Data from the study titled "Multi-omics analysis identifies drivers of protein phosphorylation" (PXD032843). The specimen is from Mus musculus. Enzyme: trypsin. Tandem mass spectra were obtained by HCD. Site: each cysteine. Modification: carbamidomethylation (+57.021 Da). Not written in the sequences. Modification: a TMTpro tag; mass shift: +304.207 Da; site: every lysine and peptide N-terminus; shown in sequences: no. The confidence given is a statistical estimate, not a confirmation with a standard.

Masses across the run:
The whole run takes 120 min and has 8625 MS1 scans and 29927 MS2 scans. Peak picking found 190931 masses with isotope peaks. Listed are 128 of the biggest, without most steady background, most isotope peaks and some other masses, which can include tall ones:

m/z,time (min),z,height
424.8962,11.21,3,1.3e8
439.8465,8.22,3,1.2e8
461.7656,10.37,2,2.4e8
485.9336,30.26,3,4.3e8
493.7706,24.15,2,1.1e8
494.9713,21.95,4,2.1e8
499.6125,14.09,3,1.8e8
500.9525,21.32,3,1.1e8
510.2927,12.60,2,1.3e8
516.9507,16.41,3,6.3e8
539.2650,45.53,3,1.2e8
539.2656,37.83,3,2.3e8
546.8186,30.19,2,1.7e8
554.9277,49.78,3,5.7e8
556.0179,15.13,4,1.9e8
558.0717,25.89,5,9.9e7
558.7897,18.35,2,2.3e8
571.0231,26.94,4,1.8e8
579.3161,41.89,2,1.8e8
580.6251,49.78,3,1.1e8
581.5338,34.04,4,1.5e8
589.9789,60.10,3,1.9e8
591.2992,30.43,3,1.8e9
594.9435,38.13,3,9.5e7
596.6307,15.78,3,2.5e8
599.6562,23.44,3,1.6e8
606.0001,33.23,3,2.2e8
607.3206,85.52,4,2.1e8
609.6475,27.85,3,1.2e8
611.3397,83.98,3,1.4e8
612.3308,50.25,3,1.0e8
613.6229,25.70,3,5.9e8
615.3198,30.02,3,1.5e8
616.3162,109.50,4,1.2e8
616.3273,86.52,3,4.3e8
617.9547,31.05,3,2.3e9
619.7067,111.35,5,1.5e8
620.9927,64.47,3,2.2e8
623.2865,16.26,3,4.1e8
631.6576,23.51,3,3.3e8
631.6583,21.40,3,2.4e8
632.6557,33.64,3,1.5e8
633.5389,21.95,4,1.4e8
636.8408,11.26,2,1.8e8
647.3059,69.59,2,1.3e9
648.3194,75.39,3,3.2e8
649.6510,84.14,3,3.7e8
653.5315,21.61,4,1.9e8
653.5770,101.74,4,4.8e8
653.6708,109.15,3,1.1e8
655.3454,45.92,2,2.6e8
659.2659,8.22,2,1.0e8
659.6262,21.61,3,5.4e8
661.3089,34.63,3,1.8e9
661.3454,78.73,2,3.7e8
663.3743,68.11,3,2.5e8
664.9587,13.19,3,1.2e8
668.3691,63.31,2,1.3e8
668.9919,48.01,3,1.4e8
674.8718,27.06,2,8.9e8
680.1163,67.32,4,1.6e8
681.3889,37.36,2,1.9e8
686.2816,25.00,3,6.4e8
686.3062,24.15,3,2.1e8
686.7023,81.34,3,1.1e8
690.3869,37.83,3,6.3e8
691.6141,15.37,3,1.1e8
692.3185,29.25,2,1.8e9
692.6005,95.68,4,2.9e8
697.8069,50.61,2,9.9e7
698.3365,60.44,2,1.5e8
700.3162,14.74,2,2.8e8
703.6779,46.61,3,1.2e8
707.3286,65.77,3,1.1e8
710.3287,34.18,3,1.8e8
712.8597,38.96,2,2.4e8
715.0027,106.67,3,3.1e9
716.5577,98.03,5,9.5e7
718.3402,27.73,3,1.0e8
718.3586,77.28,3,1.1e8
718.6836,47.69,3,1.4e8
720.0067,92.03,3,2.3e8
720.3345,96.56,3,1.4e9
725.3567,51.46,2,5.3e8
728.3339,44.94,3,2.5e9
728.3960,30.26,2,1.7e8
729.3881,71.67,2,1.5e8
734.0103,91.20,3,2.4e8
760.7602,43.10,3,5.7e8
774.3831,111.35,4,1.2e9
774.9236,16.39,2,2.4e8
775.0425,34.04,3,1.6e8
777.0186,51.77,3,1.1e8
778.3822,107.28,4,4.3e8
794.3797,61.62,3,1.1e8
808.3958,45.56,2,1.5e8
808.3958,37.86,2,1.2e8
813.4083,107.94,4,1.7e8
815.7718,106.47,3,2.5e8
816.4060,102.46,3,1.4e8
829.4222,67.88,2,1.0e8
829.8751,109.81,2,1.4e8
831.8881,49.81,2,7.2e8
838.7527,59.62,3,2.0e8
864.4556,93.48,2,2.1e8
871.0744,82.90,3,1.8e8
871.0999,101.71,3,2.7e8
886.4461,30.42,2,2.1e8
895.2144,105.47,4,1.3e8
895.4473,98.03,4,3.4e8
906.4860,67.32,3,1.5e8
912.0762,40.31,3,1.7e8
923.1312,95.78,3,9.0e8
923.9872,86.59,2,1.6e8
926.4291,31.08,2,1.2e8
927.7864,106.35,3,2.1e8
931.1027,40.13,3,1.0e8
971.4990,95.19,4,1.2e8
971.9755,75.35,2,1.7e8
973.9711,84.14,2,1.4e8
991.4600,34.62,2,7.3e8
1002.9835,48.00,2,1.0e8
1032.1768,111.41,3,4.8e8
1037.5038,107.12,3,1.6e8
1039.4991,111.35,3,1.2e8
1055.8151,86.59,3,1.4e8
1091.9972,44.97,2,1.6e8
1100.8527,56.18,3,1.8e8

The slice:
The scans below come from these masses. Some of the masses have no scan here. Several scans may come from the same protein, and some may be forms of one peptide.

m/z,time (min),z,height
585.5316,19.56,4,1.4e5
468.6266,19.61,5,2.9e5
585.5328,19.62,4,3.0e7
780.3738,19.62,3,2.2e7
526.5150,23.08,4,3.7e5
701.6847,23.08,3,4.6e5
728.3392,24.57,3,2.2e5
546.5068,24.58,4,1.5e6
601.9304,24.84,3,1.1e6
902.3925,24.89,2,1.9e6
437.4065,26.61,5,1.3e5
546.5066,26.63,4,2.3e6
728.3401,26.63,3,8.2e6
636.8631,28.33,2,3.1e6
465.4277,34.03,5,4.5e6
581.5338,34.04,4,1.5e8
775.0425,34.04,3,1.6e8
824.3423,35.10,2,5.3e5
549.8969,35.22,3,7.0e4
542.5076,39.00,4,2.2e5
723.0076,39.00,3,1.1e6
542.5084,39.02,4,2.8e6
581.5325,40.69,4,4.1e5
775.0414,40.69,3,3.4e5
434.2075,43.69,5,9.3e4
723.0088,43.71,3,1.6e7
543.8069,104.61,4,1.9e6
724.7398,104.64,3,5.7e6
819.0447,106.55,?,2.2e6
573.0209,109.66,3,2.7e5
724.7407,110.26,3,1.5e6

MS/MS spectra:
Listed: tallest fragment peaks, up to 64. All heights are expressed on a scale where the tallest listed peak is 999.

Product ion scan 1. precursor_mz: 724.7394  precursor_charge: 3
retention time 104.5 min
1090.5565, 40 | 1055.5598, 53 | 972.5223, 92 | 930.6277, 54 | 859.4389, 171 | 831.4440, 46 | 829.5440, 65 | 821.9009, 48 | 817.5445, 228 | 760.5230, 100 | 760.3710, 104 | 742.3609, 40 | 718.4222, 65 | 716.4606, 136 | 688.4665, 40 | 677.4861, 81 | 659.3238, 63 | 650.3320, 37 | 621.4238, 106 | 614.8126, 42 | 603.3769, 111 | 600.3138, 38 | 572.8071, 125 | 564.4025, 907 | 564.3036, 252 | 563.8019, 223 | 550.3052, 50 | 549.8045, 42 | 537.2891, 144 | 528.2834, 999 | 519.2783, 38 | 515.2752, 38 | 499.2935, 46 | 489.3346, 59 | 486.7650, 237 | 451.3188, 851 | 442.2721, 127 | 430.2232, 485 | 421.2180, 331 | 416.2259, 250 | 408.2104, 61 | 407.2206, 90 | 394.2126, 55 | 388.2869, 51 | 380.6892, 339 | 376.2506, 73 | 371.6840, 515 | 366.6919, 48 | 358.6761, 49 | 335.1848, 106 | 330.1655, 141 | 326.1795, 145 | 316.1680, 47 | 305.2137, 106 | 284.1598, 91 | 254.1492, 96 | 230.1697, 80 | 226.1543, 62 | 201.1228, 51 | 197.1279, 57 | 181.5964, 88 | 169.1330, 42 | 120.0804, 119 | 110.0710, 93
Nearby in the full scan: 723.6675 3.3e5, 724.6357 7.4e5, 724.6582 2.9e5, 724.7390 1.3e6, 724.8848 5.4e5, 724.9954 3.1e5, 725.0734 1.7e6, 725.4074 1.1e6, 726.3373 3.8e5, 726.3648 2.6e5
Fragment matches: 451.3188 y1; 564.4025 y2; 677.4861 y3; 442.2721 b1; 499.2935 b2; 659.3238 b3; 330.1655 b3(2+); 760.3710 b4; 380.6892 b4(2+); 859.4389 b5; 430.2232 b5(2+); 972.5223 b6; 486.7650 b6(2+); 537.2891 b7(2+); 572.8071 b8(2+); 760.5230 y4-H3PO4; 817.5445 y5-H3PO4; 930.6277 y6-H3PO4; 742.3609 b4-H2O; 371.6840 b4-H2O(2+); 421.2180 b5-H2O(2+); 1055.5598 b7-H2O; 528.2834 b7-H2O(2+); 563.8019 b8-H2O(2+); 831.4440 a5; 201.1228 internal-TV; 110.0710 imm(H); 305.2137 intact tag; 564.3036 b8-H2O(2+) isotope
Ranking:
  HGCTVLTALGT(ph)ILK	0.99
Protein: Myoglobin (Mb, P04247)

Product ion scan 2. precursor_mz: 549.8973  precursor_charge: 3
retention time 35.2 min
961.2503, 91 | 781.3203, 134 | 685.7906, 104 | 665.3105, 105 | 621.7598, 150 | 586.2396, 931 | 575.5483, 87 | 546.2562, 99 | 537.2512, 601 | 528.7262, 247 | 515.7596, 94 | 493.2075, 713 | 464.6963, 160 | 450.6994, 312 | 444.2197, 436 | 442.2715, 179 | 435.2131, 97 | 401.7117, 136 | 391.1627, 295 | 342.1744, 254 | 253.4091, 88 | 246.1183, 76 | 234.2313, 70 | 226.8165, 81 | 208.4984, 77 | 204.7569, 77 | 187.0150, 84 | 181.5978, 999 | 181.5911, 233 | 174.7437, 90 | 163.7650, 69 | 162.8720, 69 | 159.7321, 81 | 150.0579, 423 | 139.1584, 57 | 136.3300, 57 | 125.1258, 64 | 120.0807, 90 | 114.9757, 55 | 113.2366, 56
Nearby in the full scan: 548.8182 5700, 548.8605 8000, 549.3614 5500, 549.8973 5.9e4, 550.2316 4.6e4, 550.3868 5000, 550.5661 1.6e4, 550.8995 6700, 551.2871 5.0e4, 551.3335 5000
Fragment matches: 150.0579 y1; 442.2715 b1; 781.3203 b4; 391.1627 b4(2+); 464.6963 b5(2+); 493.2075 b6(2+); 528.7262 b7(2+); 586.2396 b8(2+); 621.7598 b9(2+); 685.7906 b10(2+); 342.1744 b4-H3PO4(2+); 444.2197 b6-H3PO4(2+); 537.2512 b8-H3PO4(2+); 665.3105 b11-H3PO4(2+); 120.0807 imm(F)
Ranking:
  HS(ph)GDFGADAQGAM	0.99
Protein: Myoglobin (Mb, P04247)

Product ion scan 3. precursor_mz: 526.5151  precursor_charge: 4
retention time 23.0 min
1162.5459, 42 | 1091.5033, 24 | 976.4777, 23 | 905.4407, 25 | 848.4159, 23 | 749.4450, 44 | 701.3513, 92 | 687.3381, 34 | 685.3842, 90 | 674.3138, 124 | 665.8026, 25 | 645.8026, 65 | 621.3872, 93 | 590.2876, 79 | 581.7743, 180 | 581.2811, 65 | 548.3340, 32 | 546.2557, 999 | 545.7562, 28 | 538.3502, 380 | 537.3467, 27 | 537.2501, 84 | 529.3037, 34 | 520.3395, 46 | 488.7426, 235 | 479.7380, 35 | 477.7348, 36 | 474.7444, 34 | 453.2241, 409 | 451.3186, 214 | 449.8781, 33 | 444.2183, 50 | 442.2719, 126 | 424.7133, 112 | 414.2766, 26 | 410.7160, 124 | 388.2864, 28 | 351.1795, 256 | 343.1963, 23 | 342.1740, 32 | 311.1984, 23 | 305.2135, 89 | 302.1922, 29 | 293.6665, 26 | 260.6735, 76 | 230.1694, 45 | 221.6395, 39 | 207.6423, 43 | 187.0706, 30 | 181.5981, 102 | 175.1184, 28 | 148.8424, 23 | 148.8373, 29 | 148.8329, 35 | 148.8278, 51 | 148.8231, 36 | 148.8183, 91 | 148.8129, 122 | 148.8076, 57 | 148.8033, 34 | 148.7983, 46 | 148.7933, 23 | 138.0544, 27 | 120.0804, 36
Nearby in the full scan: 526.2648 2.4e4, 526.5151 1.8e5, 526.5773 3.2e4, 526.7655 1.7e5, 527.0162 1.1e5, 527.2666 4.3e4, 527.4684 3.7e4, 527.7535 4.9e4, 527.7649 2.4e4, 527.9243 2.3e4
Fragment matches: 451.3186 y1; 538.3502 y2; 685.3842 y3; 343.1963 y3(2+); 442.2719 b1; 221.6395 b1(2+); 529.3037 b2; 293.6665 b3(2+); 701.3513 b4; 351.1795 b4(2+); 848.4159 b5; 424.7133 b5(2+); 905.4407 b6; 453.2241 b6(2+); 976.4777 b7; 488.7426 b7(2+); 1091.5033 b8; 546.2557 b8(2+); 1162.5459 b9; 581.7743 b9(2+); 645.8026 b10(2+); 674.3138 b11(2+); 520.3395 y2-H2O; 260.6735 y2-H2O(2+); 621.3872 y3-CH4SO; 311.1984 y3-CH4SO(2+); 749.4450 y5-CH4SO; 342.1740 b4-H2O(2+); 444.2183 b6-H2O(2+); 479.7380 b7-H2O(2+); 537.2501 b8-H2O(2+); 665.8026 b11-NH3(2+); 414.2766 a1; 187.0706 internal-AD; 120.0804 imm(F); 305.2135 intact tag
Ranking:
  HSGDFGADAQGAM(ox)SK	0.99
Protein: Myoglobin (Mb, P04247)

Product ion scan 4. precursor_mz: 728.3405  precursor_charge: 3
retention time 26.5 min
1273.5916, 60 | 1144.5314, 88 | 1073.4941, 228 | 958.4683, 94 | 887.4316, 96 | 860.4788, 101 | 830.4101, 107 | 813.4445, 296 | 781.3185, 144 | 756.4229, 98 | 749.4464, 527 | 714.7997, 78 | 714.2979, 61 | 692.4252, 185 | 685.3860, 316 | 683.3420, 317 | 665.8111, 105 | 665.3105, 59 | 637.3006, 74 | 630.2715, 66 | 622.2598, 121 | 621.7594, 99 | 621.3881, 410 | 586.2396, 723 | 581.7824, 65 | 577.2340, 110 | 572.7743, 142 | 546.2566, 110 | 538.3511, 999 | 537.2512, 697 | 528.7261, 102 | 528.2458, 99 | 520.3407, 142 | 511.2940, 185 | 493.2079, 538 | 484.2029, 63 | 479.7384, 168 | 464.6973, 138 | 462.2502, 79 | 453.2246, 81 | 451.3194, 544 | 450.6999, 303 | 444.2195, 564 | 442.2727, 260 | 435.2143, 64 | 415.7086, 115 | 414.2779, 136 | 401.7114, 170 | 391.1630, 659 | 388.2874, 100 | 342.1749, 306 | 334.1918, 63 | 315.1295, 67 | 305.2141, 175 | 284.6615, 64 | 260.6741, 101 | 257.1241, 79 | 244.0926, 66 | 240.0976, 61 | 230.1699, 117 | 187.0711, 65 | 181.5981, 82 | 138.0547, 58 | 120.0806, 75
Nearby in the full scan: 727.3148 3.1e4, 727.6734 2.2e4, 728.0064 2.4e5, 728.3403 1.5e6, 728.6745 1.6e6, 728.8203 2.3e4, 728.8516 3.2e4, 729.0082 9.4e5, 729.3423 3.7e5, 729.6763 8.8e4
Compared with scan 3, this peptide measures about 79.97 Da heavier. Shared peaks include scan 3's b1, y1, y2 and y3. Shifted by that mass, divided by the ion's charge: that scan's b4 to 781.3185, b4(2+) to 391.1630, b5(2+) to 464.6973, b6(2+) to 493.2079, b7(2+) to 528.7261.
Fragment matches: 451.3194 y1; 538.3511 y2; 685.3860 y3; 756.4229 y4; 813.4445 y5; 442.2727 b1; 781.3185 b4; 391.1630 b4(2+); 464.6973 b5(2+); 493.2079 b6(2+); 528.7261 b7(2+); 586.2396 b8(2+); 621.7594 b9(2+); 714.2979 b11(2+); 520.3407 y2-H2O; 260.6741 y2-H2O(2+); 621.3881 y3-CH4SO; 334.1918 y3-H2O(2+); 692.4252 y4-CH4SO; 749.4464 y5-CH4SO; 462.2502 y6-H2O(2+); 511.2940 b2-H3PO4; 284.6615 b3-H3PO4(2+); 683.3420 b4-H3PO4; 342.1749 b4-H3PO4(2+); 830.4101 b5-H3PO4; 415.7086 b5-H3PO4(2+); 887.4316 b6-H3PO4; 444.2195 b6-H3PO4(2+); 484.2029 b6-H2O(2+); 958.4683 b7-H3PO4; 479.7384 b7-H3PO4(2+); 1073.4941 b8-H3PO4; 537.2512 b8-H3PO4(2+); 577.2340 b8-H2O(2+); 1144.5314 b9-H3PO4; 572.7743 b9-H3PO4(2+); 665.3105 b11-H3PO4(2+); 414.2779 a1; 187.0711 internal-AD; 244.0926 internal-GAD; 257.1241 internal-AQG; 315.1295 internal-DAQ; 120.0806 imm(F); 305.2141 intact tag; 622.2598 b9(2+) isotope; 714.7997 b11(2+) isotope
Ranking:
  HS(ph)GDFGADAQGAM(ox)SK	0.99
Protein: Myoglobin (Mb, P04247)

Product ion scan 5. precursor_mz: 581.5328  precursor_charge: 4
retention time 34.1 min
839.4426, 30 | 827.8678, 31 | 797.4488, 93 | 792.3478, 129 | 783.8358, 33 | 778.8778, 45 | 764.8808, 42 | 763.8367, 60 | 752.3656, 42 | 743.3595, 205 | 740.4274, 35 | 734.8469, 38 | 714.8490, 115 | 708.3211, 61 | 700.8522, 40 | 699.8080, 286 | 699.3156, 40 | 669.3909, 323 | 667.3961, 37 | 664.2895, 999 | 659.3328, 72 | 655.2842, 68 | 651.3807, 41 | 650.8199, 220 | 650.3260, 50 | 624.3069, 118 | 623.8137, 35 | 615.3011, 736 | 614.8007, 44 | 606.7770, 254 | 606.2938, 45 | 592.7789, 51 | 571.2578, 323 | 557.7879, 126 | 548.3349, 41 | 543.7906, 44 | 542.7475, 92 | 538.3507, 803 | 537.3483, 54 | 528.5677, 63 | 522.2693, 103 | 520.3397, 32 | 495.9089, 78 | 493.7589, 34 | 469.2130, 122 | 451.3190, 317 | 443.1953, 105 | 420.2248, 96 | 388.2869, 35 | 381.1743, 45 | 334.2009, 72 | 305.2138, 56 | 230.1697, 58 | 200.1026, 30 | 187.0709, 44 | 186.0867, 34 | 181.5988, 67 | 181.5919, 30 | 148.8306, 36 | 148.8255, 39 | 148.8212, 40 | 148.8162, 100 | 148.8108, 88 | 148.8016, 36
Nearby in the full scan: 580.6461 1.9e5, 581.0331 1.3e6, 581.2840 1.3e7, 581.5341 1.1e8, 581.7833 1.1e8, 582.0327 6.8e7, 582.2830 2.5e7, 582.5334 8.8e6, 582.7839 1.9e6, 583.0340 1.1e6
Fragment matches: 451.3190 y1; 538.3507 y2; 669.3909 y3; 740.4274 y4; 797.4488 y5; 469.2130 b5(2+); 542.7475 b6(2+); 571.2578 b7(2+); 381.1743 b7(3+); 606.7770 b8(2+); 664.2895 b9(2+); 443.1953 b9(3+); 699.8080 b10(2+); 763.8367 b11(2+); 792.3478 b12(2+); 528.5677 b12(3+); 827.8678 b13(2+); 520.3397 y2-H2O; 651.3807 y3-H2O; 667.3961 b3-H3PO4; 334.2009 b3-H3PO4(2+); 839.4426 b5-H3PO4; 420.2248 b5-H3PO4(2+); 493.7589 b6-H3PO4(2+); 522.2693 b7-H3PO4(2+); 557.7879 b8-H3PO4(2+); 615.3011 b9-H3PO4(2+); 655.2842 b9-H2O(2+); 650.8199 b10-H3PO4(2+); 714.8490 b11-H3PO4(2+); 743.3595 b12-H3PO4(2+); 783.8358 b12-NH3(2+); 778.8778 b13-H3PO4(2+); 186.0867 internal-QG; 187.0709 internal-AD; 200.1026 internal-AQ; 305.2138 intact tag
Ranking:
  RHS(ph)GDFGADAQGAMSK	0.99
Protein: Myoglobin (Mb, P04247)

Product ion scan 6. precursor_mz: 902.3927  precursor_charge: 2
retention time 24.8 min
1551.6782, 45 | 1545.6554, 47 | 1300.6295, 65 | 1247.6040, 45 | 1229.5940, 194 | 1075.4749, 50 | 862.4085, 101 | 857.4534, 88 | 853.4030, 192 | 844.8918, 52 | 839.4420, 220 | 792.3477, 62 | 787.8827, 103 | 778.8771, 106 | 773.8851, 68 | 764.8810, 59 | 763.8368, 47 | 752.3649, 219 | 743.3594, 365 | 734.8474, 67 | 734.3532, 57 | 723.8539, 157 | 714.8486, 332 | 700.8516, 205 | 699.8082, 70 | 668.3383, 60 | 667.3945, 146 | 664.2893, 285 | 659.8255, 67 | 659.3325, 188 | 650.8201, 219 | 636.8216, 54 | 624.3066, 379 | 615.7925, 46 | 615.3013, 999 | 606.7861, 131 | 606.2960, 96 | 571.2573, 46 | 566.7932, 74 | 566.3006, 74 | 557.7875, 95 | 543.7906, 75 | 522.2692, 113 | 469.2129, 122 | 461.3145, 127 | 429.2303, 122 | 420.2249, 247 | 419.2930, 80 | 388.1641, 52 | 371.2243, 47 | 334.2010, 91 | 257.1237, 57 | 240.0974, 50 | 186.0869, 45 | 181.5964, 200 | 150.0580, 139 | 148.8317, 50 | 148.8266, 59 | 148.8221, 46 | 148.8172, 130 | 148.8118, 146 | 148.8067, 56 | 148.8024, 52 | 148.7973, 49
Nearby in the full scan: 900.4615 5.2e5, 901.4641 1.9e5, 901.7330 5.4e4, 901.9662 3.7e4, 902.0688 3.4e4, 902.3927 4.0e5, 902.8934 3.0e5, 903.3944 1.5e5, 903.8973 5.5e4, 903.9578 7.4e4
Compared with scan 2, this peptide measures about 156.10 Da heavier. Shared peaks include scan 2's y1. Shifted by that mass, divided by the ion's charge: that scan's b6(2+) to 571.2573 (b7(2+) here), b8(2+) to 664.2893 (b9(2+) here), b9(2+) to 699.8082 (b10(2+) here), b10(2+) to 763.8368 (b11(2+) here).
Fragment matches: 150.0580 y1; 461.3145 b1; 571.2573 b7(2+); 664.2893 b9(2+); 699.8082 b10(2+); 763.8368 b11(2+); 792.3477 b12(2+); 388.1641 y4-H2O; 667.3945 b3-H3PO4; 839.4420 b5-H3PO4; 522.2692 b7-H3PO4(2+); 557.7875 b8-H3PO4(2+); 1229.5940 b9-H3PO4; 615.3013 b9-H3PO4(2+); 1300.6295 b10-H3PO4; 650.8201 b10-H3PO4(2+); 714.8486 b11-H3PO4(2+); 743.3594 b12-H3PO4(2+); 778.8771 b13-H3PO4(2+); 853.4030 precursor-H3PO4(2+); 186.0869 internal-QG; 257.1237 internal-AQG
Ranking:
  RHS(ph)GDFGADAQGAM	0.99
Protein: Myoglobin (Mb, P04247)

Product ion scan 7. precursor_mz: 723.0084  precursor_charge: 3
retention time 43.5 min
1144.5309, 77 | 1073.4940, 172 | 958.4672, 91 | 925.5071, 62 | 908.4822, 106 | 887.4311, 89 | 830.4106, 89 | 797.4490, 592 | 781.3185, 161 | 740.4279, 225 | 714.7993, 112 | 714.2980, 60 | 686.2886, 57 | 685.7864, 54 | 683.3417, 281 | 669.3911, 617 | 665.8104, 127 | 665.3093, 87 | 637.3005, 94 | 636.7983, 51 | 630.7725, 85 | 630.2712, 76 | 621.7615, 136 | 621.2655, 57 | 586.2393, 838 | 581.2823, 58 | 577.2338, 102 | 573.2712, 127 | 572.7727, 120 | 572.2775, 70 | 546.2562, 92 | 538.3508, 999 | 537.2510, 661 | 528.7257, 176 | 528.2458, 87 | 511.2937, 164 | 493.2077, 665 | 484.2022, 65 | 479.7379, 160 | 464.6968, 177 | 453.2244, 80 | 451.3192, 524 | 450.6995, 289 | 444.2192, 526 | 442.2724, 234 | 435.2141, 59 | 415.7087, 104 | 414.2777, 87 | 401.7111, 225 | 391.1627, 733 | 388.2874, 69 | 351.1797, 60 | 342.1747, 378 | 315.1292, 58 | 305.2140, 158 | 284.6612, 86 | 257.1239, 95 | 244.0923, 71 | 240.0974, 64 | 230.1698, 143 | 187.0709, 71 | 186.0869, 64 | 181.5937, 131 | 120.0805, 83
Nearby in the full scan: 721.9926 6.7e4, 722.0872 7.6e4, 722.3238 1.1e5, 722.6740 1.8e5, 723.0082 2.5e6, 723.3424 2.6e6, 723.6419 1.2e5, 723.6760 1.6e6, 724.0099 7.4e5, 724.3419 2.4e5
Compared with scan 4, the neutral mass is about 16.00 Da lighter. The peaks in common include scan 4's b5(2+), b6(2+), b7(2+), b8(2+), b9(2+), b11(2+), y1 and y2. Shifted by that mass: scan 4's y3 to 669.3911, y4 to 740.4279, y5 to 797.4490.
Fragment matches: 451.3192 y1; 538.3508 y2; 669.3911 y3; 740.4279 y4; 797.4490 y5; 925.5071 y6; 442.2724 b1; 781.3185 b4; 391.1627 b4(2+); 464.6968 b5(2+); 493.2077 b6(2+); 528.7257 b7(2+); 586.2393 b8(2+); 621.7615 b9(2+); 685.7864 b10(2+); 714.2980 b11(2+); 908.4822 y6-NH3; 511.2937 b2-H3PO4; 284.6612 b3-H3PO4(2+); 683.3417 b4-H3PO4; 342.1747 b4-H3PO4(2+); 830.4106 b5-H3PO4; 415.7087 b5-H3PO4(2+); 887.4311 b6-H3PO4; 444.2192 b6-H3PO4(2+); 484.2022 b6-H2O(2+); 958.4672 b7-H3PO4; 479.7379 b7-H3PO4(2+); 1073.4940 b8-H3PO4; 537.2510 b8-H3PO4(2+); 577.2338 b8-H2O(2+); 1144.5309 b9-H3PO4; 572.7727 b9-H3PO4(2+); 636.7983 b10-H3PO4(2+); 665.3093 b11-H3PO4(2+); 414.2777 a1; 186.0869 internal-QG; 187.0709 internal-AD; 244.0923 internal-GAD; 257.1239 internal-AQG; 315.1292 internal-DAQ; 120.0805 imm(F); 305.2140 intact tag; 573.2712 b9-H3PO4(2+) isotope; 665.8104 b11-H3PO4(2+) isotope; 686.2886 b10(2+) isotope
Ranking:
  HS(ph)GDFGADAQGAMSK	0.99
Protein: Myoglobin (Mb, P04247)

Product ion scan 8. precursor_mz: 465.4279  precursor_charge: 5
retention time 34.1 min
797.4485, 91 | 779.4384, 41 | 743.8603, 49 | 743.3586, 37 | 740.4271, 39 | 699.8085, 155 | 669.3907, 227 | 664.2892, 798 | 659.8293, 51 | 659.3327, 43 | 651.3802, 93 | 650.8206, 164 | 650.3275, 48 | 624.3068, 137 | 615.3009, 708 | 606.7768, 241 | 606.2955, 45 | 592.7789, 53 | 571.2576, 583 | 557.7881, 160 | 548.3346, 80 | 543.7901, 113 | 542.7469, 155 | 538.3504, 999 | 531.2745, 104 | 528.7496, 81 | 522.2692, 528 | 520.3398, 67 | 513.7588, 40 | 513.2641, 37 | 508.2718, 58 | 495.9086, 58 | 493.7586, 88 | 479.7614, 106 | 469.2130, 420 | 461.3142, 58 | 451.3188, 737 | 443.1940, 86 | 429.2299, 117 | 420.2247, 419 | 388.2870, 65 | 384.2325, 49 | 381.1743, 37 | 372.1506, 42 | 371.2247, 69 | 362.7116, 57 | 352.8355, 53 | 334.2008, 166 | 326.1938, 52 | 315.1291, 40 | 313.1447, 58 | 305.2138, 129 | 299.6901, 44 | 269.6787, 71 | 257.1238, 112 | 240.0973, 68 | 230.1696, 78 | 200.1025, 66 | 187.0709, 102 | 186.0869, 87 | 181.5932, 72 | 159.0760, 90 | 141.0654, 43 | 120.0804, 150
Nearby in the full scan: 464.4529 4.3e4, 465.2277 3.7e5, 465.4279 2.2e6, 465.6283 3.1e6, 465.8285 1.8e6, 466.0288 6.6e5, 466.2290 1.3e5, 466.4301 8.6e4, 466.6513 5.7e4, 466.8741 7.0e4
The same neutral mass as scan 5, at another charge and at about the same time. Recurring here: that scan's b9(2+), b9(3+), b10(2+), y1, y2, y3, y4 and y5.
Fragment matches: 451.3188 y1; 538.3504 y2; 269.6787 y2(2+); 669.3907 y3; 740.4271 y4; 797.4485 y5; 461.3142 b1; 299.6901 b2(2+); 469.2130 b5(2+); 313.1447 b5(3+); 542.7469 b6(2+); 571.2576 b7(2+); 381.1743 b7(3+); 606.7768 b8(2+); 664.2892 b9(2+); 443.1940 b9(3+); 699.8085 b10(2+); 520.3398 y2-H2O; 651.3802 y3-H2O; 326.1938 y3-H2O(2+); 779.4384 y5-H2O; 334.2008 b3-H3PO4(2+); 362.7116 b4-H3PO4(2+); 420.2247 b5-H3PO4(2+); 493.7586 b6-H3PO4(2+); 522.2692 b7-H3PO4(2+); 557.7881 b8-H3PO4(2+); 615.3009 b9-H3PO4(2+); 650.8206 b10-H3PO4(2+); 743.3586 b12-H3PO4(2+); 159.0760 internal-AD-CO; 186.0869 internal-QG; 187.0709 internal-AD; 200.1025 internal-AQ; 257.1238 internal-AQG; 315.1291 internal-DAQ; 372.1506 internal-DAQG; 120.0804 imm(F); 305.2138 intact tag; 743.8603 b12-H3PO4(2+) isotope
Ranking:
  RHS(ph)GDFGADAQGAMSK	0.99
Protein: Myoglobin (Mb, P04247)

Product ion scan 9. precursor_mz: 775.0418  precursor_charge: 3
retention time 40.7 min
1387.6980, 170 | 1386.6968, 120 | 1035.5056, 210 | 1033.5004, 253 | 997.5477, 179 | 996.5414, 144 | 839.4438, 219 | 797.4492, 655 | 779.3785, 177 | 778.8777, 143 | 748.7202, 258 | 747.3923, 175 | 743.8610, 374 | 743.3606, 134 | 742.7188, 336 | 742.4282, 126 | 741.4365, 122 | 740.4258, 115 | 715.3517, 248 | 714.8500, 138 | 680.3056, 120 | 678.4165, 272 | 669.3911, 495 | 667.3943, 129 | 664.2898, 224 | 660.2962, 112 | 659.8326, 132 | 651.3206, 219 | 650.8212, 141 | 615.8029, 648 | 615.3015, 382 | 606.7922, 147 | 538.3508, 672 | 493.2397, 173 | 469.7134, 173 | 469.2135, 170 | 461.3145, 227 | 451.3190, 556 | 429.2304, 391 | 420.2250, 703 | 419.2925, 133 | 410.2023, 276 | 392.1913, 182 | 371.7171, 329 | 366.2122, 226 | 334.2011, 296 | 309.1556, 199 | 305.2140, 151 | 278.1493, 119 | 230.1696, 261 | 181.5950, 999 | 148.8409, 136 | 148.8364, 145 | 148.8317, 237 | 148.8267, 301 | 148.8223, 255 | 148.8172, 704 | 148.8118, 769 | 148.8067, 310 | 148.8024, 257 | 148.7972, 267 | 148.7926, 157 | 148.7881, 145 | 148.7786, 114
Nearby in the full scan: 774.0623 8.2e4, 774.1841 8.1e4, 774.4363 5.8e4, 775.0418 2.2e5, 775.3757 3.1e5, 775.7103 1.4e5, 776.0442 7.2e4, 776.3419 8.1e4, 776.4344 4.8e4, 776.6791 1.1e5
Same neutral mass as scan 8, at another charge, but 7 min later. Shared peaks include that scan's b1, b5(2+), b9(2+), y1, y2, y3, y4 and y5.
Fragment matches: 451.3190 y1; 538.3508 y2; 669.3911 y3; 740.4258 y4; 797.4492 y5; 996.5414 y7; 1386.6968 y11; 461.3145 b1; 469.2135 b5(2+); 664.2898 b9(2+); 667.3943 b3-H3PO4; 334.2011 b3-H3PO4(2+); 839.4438 b5-H3PO4; 420.2250 b5-H3PO4(2+); 615.3015 b9-H3PO4(2+); 650.8212 b10-H3PO4(2+); 714.8500 b11-H3PO4(2+); 743.3606 b12-H3PO4(2+); 778.8777 b13-H3PO4(2+); 305.2140 intact tag; 469.7134 b5(2+) isotope; 651.3206 b10-H3PO4(2+) isotope; 779.3785 b13-H3PO4(2+) isotope; 997.5477 y7 isotope; 1387.6980 y11 isotope
Ranking:
  RHS(ph)GDFGADAQGAMSK	0.99
Protein: Myoglobin (Mb, P04247)

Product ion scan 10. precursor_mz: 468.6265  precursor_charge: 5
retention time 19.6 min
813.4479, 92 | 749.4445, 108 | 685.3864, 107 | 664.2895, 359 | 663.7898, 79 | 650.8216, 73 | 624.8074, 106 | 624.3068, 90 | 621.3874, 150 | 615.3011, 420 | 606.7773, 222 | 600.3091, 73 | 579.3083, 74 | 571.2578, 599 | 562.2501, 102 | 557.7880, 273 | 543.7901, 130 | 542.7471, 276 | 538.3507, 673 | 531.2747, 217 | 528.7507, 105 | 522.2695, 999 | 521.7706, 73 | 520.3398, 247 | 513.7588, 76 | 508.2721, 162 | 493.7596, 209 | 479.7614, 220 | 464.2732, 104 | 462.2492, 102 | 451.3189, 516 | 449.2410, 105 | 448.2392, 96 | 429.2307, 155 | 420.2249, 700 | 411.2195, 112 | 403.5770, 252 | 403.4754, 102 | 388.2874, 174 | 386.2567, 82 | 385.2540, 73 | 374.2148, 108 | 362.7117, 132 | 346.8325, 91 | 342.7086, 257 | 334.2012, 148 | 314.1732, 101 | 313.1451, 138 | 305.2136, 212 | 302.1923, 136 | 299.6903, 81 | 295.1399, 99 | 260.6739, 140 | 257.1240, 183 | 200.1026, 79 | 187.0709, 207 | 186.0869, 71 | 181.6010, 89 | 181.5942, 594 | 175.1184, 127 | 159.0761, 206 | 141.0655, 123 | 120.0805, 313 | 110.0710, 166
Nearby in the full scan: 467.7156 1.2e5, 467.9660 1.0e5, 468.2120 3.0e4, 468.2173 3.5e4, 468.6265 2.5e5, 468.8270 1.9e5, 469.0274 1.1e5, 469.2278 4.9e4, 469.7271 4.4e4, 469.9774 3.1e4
Relative to scan 9, the neutral mass is about 15.99 Da heavier. Shared peaks include scan 9's b9(2+), y1 and y2. Shifted by that mass: that scan's y3 to 685.3864, y5 to 813.4479.
Fragment matches: 451.3189 y1; 538.3507 y2; 685.3864 y3; 813.4479 y5; 299.6903 b2(2+); 313.1451 b5(3+); 542.7471 b6(2+); 571.2578 b7(2+); 606.7773 b8(2+); 664.2895 b9(2+); 520.3398 y2-H2O; 260.6739 y2-H2O(2+); 621.3874 y3-CH4SO; 749.4445 y5-CH4SO; 462.2492 y6-H2O(2+); 334.2012 b3-H3PO4(2+); 362.7117 b4-H3PO4(2+); 420.2249 b5-H3PO4(2+); 493.7596 b6-H3PO4(2+); 522.2695 b7-H3PO4(2+); 562.2501 b7-H2O(2+); 557.7880 b8-H3PO4(2+); 615.3011 b9-H3PO4(2+); 650.8216 b10-H3PO4(2+); 159.0761 internal-AD-CO; 186.0869 internal-QG; 187.0709 internal-AD; 200.1026 internal-AQ; 257.1240 internal-AQG; 110.0710 imm(H); 120.0805 imm(F); 305.2136 intact tag
Ranking:
  RHS(ph)GDFGADAQGAM(ox)SK	0.99
Protein: Myoglobin (Mb, P04247)

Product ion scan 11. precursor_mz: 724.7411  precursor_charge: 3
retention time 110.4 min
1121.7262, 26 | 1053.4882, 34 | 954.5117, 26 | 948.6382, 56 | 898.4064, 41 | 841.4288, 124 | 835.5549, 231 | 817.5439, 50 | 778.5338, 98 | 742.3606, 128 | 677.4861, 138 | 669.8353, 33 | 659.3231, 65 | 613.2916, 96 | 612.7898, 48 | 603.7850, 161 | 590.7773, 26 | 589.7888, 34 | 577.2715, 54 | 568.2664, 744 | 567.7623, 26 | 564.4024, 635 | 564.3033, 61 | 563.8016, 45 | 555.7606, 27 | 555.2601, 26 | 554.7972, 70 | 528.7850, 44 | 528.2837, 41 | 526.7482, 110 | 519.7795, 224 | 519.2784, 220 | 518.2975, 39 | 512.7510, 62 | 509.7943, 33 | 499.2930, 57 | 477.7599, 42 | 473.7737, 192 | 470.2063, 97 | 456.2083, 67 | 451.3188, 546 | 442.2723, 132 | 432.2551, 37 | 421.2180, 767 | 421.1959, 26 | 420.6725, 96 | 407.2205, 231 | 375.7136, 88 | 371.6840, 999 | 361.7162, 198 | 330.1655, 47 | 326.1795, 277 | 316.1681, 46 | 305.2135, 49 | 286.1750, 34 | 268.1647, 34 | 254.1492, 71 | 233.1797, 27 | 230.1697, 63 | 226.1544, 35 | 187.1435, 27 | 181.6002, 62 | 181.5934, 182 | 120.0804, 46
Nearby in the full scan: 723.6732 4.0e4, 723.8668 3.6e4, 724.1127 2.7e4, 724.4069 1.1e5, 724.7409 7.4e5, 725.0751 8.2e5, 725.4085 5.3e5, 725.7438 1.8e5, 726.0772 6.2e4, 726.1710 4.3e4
Same precursor as scan 1, but 6 min later. A modification may sit on another residue here, which would move the fragments between the two sites. The peaks in common include scan 1's b1, b2, b3, b3(2+), y1, y2 and y3.
Fragment matches: 451.3188 y1; 564.4024 y2; 677.4861 y3; 778.5338 y4; 835.5549 y5; 948.6382 y6; 442.2723 b1; 499.2930 b2; 659.3231 b3; 330.1655 b3(2+); 420.6725 b4(2+); 470.2063 b5(2+); 526.7482 b6(2+); 577.2715 b7(2+); 612.7898 b8(2+); 817.5439 y5-H2O; 742.3606 b4-H3PO4; 371.6840 b4-H3PO4(2+); 841.4288 b5-H3PO4; 421.2180 b5-H3PO4(2+); 954.5117 b6-H3PO4; 477.7599 b6-H3PO4(2+); 528.2837 b7-H3PO4(2+); 568.2664 b7-H2O(2+); 563.8016 b8-H3PO4(2+); 603.7850 b8-H2O(2+); 268.1647 internal-LTA-H2O; 286.1750 internal-LTA; 305.2135 intact tag; 528.7850 b7-H3PO4(2+) isotope; 564.3033 b8-H3PO4(2+) isotope
Ranking:
  HGCT(ph)VLTALGTILK	0.99
Protein: Myoglobin (Mb, P04247)

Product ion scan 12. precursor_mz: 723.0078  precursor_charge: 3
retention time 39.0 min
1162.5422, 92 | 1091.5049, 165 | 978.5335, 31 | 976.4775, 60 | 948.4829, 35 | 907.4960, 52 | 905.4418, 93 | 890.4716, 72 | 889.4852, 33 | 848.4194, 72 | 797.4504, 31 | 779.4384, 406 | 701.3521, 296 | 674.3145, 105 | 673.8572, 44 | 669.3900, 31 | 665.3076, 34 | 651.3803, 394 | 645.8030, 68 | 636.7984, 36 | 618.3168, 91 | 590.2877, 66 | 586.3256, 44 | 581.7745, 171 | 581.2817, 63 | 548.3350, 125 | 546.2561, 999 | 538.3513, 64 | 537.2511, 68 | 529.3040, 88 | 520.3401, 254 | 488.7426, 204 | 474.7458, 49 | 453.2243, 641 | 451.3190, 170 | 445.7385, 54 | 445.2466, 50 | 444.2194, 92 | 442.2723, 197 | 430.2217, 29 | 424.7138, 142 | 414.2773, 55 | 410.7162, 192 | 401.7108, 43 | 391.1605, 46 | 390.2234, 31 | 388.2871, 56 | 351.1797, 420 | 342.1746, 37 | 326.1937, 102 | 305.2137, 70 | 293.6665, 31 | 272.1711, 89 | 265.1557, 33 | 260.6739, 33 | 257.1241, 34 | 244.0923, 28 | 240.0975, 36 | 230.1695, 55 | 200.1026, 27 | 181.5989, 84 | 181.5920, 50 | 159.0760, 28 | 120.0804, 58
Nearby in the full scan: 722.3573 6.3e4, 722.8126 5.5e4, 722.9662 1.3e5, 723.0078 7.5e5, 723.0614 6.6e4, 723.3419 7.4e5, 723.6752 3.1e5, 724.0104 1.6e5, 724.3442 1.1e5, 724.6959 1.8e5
Compared with scan 3, this peptide measures about 63.97 Da heavier. Recurring here: scan 3's b7(2+), b8, b8(2+), b9, b9(2+), b10(2+), b11(2+) and y1.
Fragment matches: 451.3190 y1; 618.3168 y2; 442.2723 b1; 529.3040 b2; 265.1557 b2(2+); 586.3256 b3; 293.6665 b3(2+); 701.3521 b4; 351.1797 b4(2+); 848.4194 b5; 424.7138 b5(2+); 905.4418 b6; 453.2243 b6(2+); 976.4775 b7; 488.7426 b7(2+); 1091.5049 b8; 546.2561 b8(2+); 1162.5422 b9; 581.7745 b9(2+); 645.8030 b10(2+); 674.3145 b11(2+); 520.3401 y2-H3PO4; 260.6739 y2-H3PO4(2+); 651.3803 y3-H3PO4; 326.1937 y3-H3PO4(2+); 779.4384 y5-H3PO4; 390.2234 y5-H3PO4(2+); 907.4960 y6-H3PO4; 978.5335 y7-H3PO4; 342.1746 b4-H2O(2+); 444.2194 b6-H2O(2+); 537.2511 b8-H2O(2+); 636.7984 b10-H2O(2+); 665.3076 b11-H2O(2+); 414.2773 a1; 948.4829 a7; 200.1026 internal-AQ; 244.0923 internal-GAD; 257.1241 internal-AQG; 391.1605 internal-DFGA; 120.0804 imm(F); 305.2137 intact tag
Ranking:
  HSGDFGADAQGAMS(ph)K	0.99
Protein: Myoglobin (Mb, P04247)

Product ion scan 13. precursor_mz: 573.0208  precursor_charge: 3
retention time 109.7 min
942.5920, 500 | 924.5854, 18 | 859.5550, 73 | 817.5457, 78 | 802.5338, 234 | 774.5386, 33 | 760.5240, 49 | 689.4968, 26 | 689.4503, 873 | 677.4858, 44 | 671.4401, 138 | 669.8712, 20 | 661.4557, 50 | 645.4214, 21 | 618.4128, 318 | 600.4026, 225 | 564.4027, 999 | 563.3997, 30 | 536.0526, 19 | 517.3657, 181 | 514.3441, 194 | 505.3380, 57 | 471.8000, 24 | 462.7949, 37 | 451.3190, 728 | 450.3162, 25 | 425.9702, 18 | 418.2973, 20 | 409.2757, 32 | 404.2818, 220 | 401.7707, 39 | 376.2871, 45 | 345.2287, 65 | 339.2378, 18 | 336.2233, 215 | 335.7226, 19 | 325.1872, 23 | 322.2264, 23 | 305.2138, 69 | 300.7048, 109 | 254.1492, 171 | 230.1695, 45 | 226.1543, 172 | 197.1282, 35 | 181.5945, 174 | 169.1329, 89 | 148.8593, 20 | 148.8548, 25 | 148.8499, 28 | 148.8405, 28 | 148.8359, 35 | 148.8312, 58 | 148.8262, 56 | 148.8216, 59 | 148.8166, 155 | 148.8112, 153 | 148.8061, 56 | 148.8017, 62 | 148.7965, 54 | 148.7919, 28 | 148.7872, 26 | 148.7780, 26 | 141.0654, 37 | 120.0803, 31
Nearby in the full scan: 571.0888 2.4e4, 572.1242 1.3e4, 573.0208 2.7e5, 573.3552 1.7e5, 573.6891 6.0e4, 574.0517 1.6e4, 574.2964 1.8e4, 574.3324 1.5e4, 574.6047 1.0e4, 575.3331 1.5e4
Against scan 1, the neutral mass is about 455.16 Da lighter. Recurring here: that scan's y1, y2 and y3. Shifted by that mass: scan 1's b5 to 404.2818 (b1 here), b6 to 517.3657 (b2 here).
Fragment matches: 451.3190 y1; 564.4027 y2; 677.4858 y3; 404.2818 b1; 517.3657 b2; 618.4128 b3; 689.4503 b4; 802.5338 b5; 859.5550 b6; 760.5240 y4-H3PO4; 817.5457 y5-H3PO4; 409.2757 y5-H3PO4(2+); 600.4026 b3-H2O; 671.4401 b4-H2O; 942.5920 b7-H3PO4; 376.2871 a1; 661.4557 a4; 774.5386 a5; 305.2138 intact tag
Ranking:
  VLTALGT(ph)ILK	0.99
Protein: Myoglobin (Mb, P04247)

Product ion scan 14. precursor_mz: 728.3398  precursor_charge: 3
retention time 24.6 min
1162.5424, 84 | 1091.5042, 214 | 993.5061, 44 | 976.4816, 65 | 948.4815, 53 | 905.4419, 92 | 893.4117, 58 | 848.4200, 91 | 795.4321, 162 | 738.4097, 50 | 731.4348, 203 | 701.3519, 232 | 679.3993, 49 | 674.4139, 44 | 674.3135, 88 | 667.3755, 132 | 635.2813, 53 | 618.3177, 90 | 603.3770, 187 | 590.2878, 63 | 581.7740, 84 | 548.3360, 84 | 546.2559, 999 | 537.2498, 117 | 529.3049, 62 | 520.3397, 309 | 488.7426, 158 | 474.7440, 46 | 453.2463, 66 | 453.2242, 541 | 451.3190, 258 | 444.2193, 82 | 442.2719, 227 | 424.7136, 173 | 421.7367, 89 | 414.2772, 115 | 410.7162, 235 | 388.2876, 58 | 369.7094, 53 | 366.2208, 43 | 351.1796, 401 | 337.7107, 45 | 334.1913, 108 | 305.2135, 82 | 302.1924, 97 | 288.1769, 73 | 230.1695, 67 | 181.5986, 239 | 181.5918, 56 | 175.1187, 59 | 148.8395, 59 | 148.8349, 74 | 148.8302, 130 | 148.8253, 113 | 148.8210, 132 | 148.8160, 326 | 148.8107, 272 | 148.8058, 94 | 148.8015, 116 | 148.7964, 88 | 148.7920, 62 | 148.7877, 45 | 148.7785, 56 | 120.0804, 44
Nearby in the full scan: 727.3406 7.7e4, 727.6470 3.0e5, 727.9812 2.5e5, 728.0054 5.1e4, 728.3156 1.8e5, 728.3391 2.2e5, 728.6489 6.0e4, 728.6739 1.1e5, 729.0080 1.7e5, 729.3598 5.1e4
Against scan 12, the neutral mass is about 16.00 Da heavier. Recurring here: scan 12's b7(2+), b8, b8(2+), b9, b9(2+), b11(2+), y1 and y2.
Fragment matches: 451.3190 y1; 618.3177 y2; 893.4117 y5; 442.2719 b1; 529.3049 b2; 701.3519 b4; 351.1796 b4(2+); 848.4200 b5; 424.7136 b5(2+); 905.4419 b6; 453.2242 b6(2+); 976.4816 b7; 488.7426 b7(2+); 1091.5042 b8; 546.2559 b8(2+); 1162.5424 b9; 581.7740 b9(2+); 674.3135 b11(2+); 520.3397 y2-H3PO4; 667.3755 y3-H3PO4; 334.1913 y3-H3PO4(2+); 738.4097 y4-H3PO4; 369.7094 y4-H3PO4(2+); 795.4321 y5-H3PO4; 444.2193 b6-H2O(2+); 537.2498 b8-H2O(2+); 414.2772 a1; 948.4815 a7; 120.0804 imm(F); 305.2135 intact tag
Ranking:
  HSGDFGADAQGAM(ox)S(ph)K	0.99
Protein: Myoglobin (Mb, P04247)

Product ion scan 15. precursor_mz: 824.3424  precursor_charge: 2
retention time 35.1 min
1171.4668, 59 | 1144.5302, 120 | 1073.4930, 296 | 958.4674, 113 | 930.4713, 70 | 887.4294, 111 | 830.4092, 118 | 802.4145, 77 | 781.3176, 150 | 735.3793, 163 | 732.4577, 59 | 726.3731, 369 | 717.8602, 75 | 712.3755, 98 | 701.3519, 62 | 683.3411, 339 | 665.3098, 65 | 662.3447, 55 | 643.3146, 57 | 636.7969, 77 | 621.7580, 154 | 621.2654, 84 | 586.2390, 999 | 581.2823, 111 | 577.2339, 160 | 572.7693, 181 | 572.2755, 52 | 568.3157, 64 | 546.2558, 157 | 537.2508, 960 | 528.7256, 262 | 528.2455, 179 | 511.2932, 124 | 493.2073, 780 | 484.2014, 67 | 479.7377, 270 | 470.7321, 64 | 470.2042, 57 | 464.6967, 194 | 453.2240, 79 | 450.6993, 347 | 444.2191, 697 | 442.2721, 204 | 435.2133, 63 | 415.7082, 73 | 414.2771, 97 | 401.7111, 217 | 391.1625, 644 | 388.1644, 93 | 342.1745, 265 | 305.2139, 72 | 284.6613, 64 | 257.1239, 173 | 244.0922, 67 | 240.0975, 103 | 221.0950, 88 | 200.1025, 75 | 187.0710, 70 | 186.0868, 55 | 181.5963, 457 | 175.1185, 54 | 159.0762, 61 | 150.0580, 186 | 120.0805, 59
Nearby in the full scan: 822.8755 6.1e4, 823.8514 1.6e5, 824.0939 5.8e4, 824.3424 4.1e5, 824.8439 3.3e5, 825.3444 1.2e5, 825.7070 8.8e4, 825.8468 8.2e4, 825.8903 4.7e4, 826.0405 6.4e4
Same neutral mass as scan 2, at another charge and at about the same time. Recurring here: that scan's b1, b4, b6(2+), b7(2+), b8(2+), b9(2+) and y1.
Fragment matches: 150.0580 y1; 221.0950 y2; 442.2721 b1; 781.3176 b4; 493.2073 b6(2+); 528.7256 b7(2+); 1171.4668 b8; 586.2390 b8(2+); 621.7580 b9(2+); 388.1644 y4-H2O; 511.2932 b2-H3PO4; 568.3157 b3-H3PO4; 683.3411 b4-H3PO4; 830.4092 b5-H3PO4; 887.4294 b6-H3PO4; 444.2191 b6-H3PO4(2+); 484.2014 b6-H2O(2+); 958.4674 b7-H3PO4; 479.7377 b7-H3PO4(2+); 1073.4930 b8-H3PO4; 537.2508 b8-H3PO4(2+); 577.2339 b8-H2O(2+); 1144.5302 b9-H3PO4; 572.7693 b9-H3PO4(2+); 636.7969 b10-H3PO4(2+); 665.3098 b11-H3PO4(2+); 414.2771 a1; 159.0762 internal-AD-CO; 186.0868 internal-QG; 187.0710 internal-AD; 200.1025 internal-AQ; 244.0922 internal-GAD; 257.1239 internal-AQG; 391.1625 internal-DFGA; 120.0805 imm(F); 305.2139 intact tag
Ranking:
  HS(ph)GDFGADAQGAM	0.99
Protein: Myoglobin (Mb, P04247)

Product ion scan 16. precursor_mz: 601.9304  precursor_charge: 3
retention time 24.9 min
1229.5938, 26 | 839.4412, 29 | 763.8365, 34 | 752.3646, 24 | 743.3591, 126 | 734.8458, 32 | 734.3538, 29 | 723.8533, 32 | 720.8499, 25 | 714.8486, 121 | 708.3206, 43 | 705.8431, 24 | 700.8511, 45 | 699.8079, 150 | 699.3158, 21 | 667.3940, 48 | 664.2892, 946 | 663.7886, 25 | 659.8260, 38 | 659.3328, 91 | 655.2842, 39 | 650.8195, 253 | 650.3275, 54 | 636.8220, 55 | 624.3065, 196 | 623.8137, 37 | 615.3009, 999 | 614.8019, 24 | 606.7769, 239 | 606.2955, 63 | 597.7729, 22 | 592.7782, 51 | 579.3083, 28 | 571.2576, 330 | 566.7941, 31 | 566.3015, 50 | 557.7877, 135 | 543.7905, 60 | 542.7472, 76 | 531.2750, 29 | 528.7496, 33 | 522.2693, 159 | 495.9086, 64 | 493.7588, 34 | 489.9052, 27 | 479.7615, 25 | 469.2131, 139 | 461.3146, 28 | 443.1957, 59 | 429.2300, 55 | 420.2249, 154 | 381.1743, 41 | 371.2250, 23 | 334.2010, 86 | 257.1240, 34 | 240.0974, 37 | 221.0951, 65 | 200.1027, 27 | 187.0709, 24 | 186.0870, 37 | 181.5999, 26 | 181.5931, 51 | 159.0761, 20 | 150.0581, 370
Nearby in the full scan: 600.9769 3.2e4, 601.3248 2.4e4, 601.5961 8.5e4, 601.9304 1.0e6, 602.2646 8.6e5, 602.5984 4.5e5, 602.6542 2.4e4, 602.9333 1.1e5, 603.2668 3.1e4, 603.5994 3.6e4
The same neutral mass as scan 6, in a different charge state and at about the same time. Recurring here: that scan's b1, b7(2+), b9(2+), b10(2+), b11(2+) and y1.
Fragment matches: 150.0581 y1; 221.0951 y2; 461.3146 b1; 469.2131 b5(2+); 542.7472 b6(2+); 571.2576 b7(2+); 606.7769 b8(2+); 664.2892 b9(2+); 699.8079 b10(2+); 763.8365 b11(2+); 667.3940 b3-H3PO4; 334.2010 b3-H3PO4(2+); 839.4412 b5-H3PO4; 420.2249 b5-H3PO4(2+); 493.7588 b6-H3PO4(2+); 522.2693 b7-H3PO4(2+); 557.7877 b8-H3PO4(2+); 597.7729 b8-H2O(2+); 1229.5938 b9-H3PO4; 615.3009 b9-H3PO4(2+); 655.2842 b9-H2O(2+); 650.8195 b10-H3PO4(2+); 714.8486 b11-H3PO4(2+); 743.3591 b12-H3PO4(2+); 159.0761 internal-AD-CO; 186.0870 internal-QG; 187.0709 internal-AD; 200.1027 internal-AQ; 257.1240 internal-AQG
Ranking:
  RHS(ph)GDFGADAQGAM	0.99
Protein: Myoglobin (Mb, P04247)

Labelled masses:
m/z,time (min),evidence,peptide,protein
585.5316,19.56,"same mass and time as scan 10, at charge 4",RHS(ph)GDFGADAQGAM(ox)SK,Mb
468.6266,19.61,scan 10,RHS(ph)GDFGADAQGAM(ox)SK,Mb
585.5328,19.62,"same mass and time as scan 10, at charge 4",RHS(ph)GDFGADAQGAM(ox)SK,Mb
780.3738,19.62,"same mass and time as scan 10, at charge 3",RHS(ph)GDFGADAQGAM(ox)SK,Mb
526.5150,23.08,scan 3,HSGDFGADAQGAM(ox)SK,Mb
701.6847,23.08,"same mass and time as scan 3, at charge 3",HSGDFGADAQGAM(ox)SK,Mb
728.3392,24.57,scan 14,HSGDFGADAQGAM(ox)S(ph)K,Mb
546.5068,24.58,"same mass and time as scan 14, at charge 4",HSGDFGADAQGAM(ox)S(ph)K,Mb
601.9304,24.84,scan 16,RHS(ph)GDFGADAQGAM,Mb
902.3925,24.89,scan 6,RHS(ph)GDFGADAQGAM,Mb
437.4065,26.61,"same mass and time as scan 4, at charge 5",HS(ph)GDFGADAQGAM(ox)SK,Mb
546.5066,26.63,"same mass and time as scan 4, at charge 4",HS(ph)GDFGADAQGAM(ox)SK,Mb
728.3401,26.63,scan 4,HS(ph)GDFGADAQGAM(ox)SK,Mb
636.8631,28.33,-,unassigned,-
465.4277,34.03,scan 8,RHS(ph)GDFGADAQGAMSK,Mb
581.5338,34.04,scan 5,RHS(ph)GDFGADAQGAMSK,Mb
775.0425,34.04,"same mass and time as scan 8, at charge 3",RHS(ph)GDFGADAQGAMSK,Mb
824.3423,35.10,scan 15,HS(ph)GDFGADAQGAM,Mb
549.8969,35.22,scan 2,HS(ph)GDFGADAQGAM,Mb
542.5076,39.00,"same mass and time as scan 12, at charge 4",HSGDFGADAQGAMS(ph)K,Mb
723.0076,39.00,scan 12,HSGDFGADAQGAMS(ph)K,Mb
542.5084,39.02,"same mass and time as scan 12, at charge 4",HSGDFGADAQGAMS(ph)K,Mb
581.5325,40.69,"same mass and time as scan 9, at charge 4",RHS(ph)GDFGADAQGAMSK,Mb
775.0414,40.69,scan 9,RHS(ph)GDFGADAQGAMSK,Mb
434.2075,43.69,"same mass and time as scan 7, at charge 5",HS(ph)GDFGADAQGAMSK,Mb
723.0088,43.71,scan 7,HS(ph)GDFGADAQGAMSK,Mb
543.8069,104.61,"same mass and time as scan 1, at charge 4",HGCTVLTALGT(ph)ILK,Mb
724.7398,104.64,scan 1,HGCTVLTALGT(ph)ILK,Mb
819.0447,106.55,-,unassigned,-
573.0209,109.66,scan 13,VLTALGT(ph)ILK,Mb
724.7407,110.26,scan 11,HGCT(ph)VLTALGTILK,Mb

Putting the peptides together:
- Scans 1, 2, 3, 4, 5, 6, 7, 8, 9, 10, 11, 12, 13, 14, 15 and 16: 6 peptides of Myoglobin (Mb, P04247). These scans cover residues 65-78 and 119-134 of its 154 residues.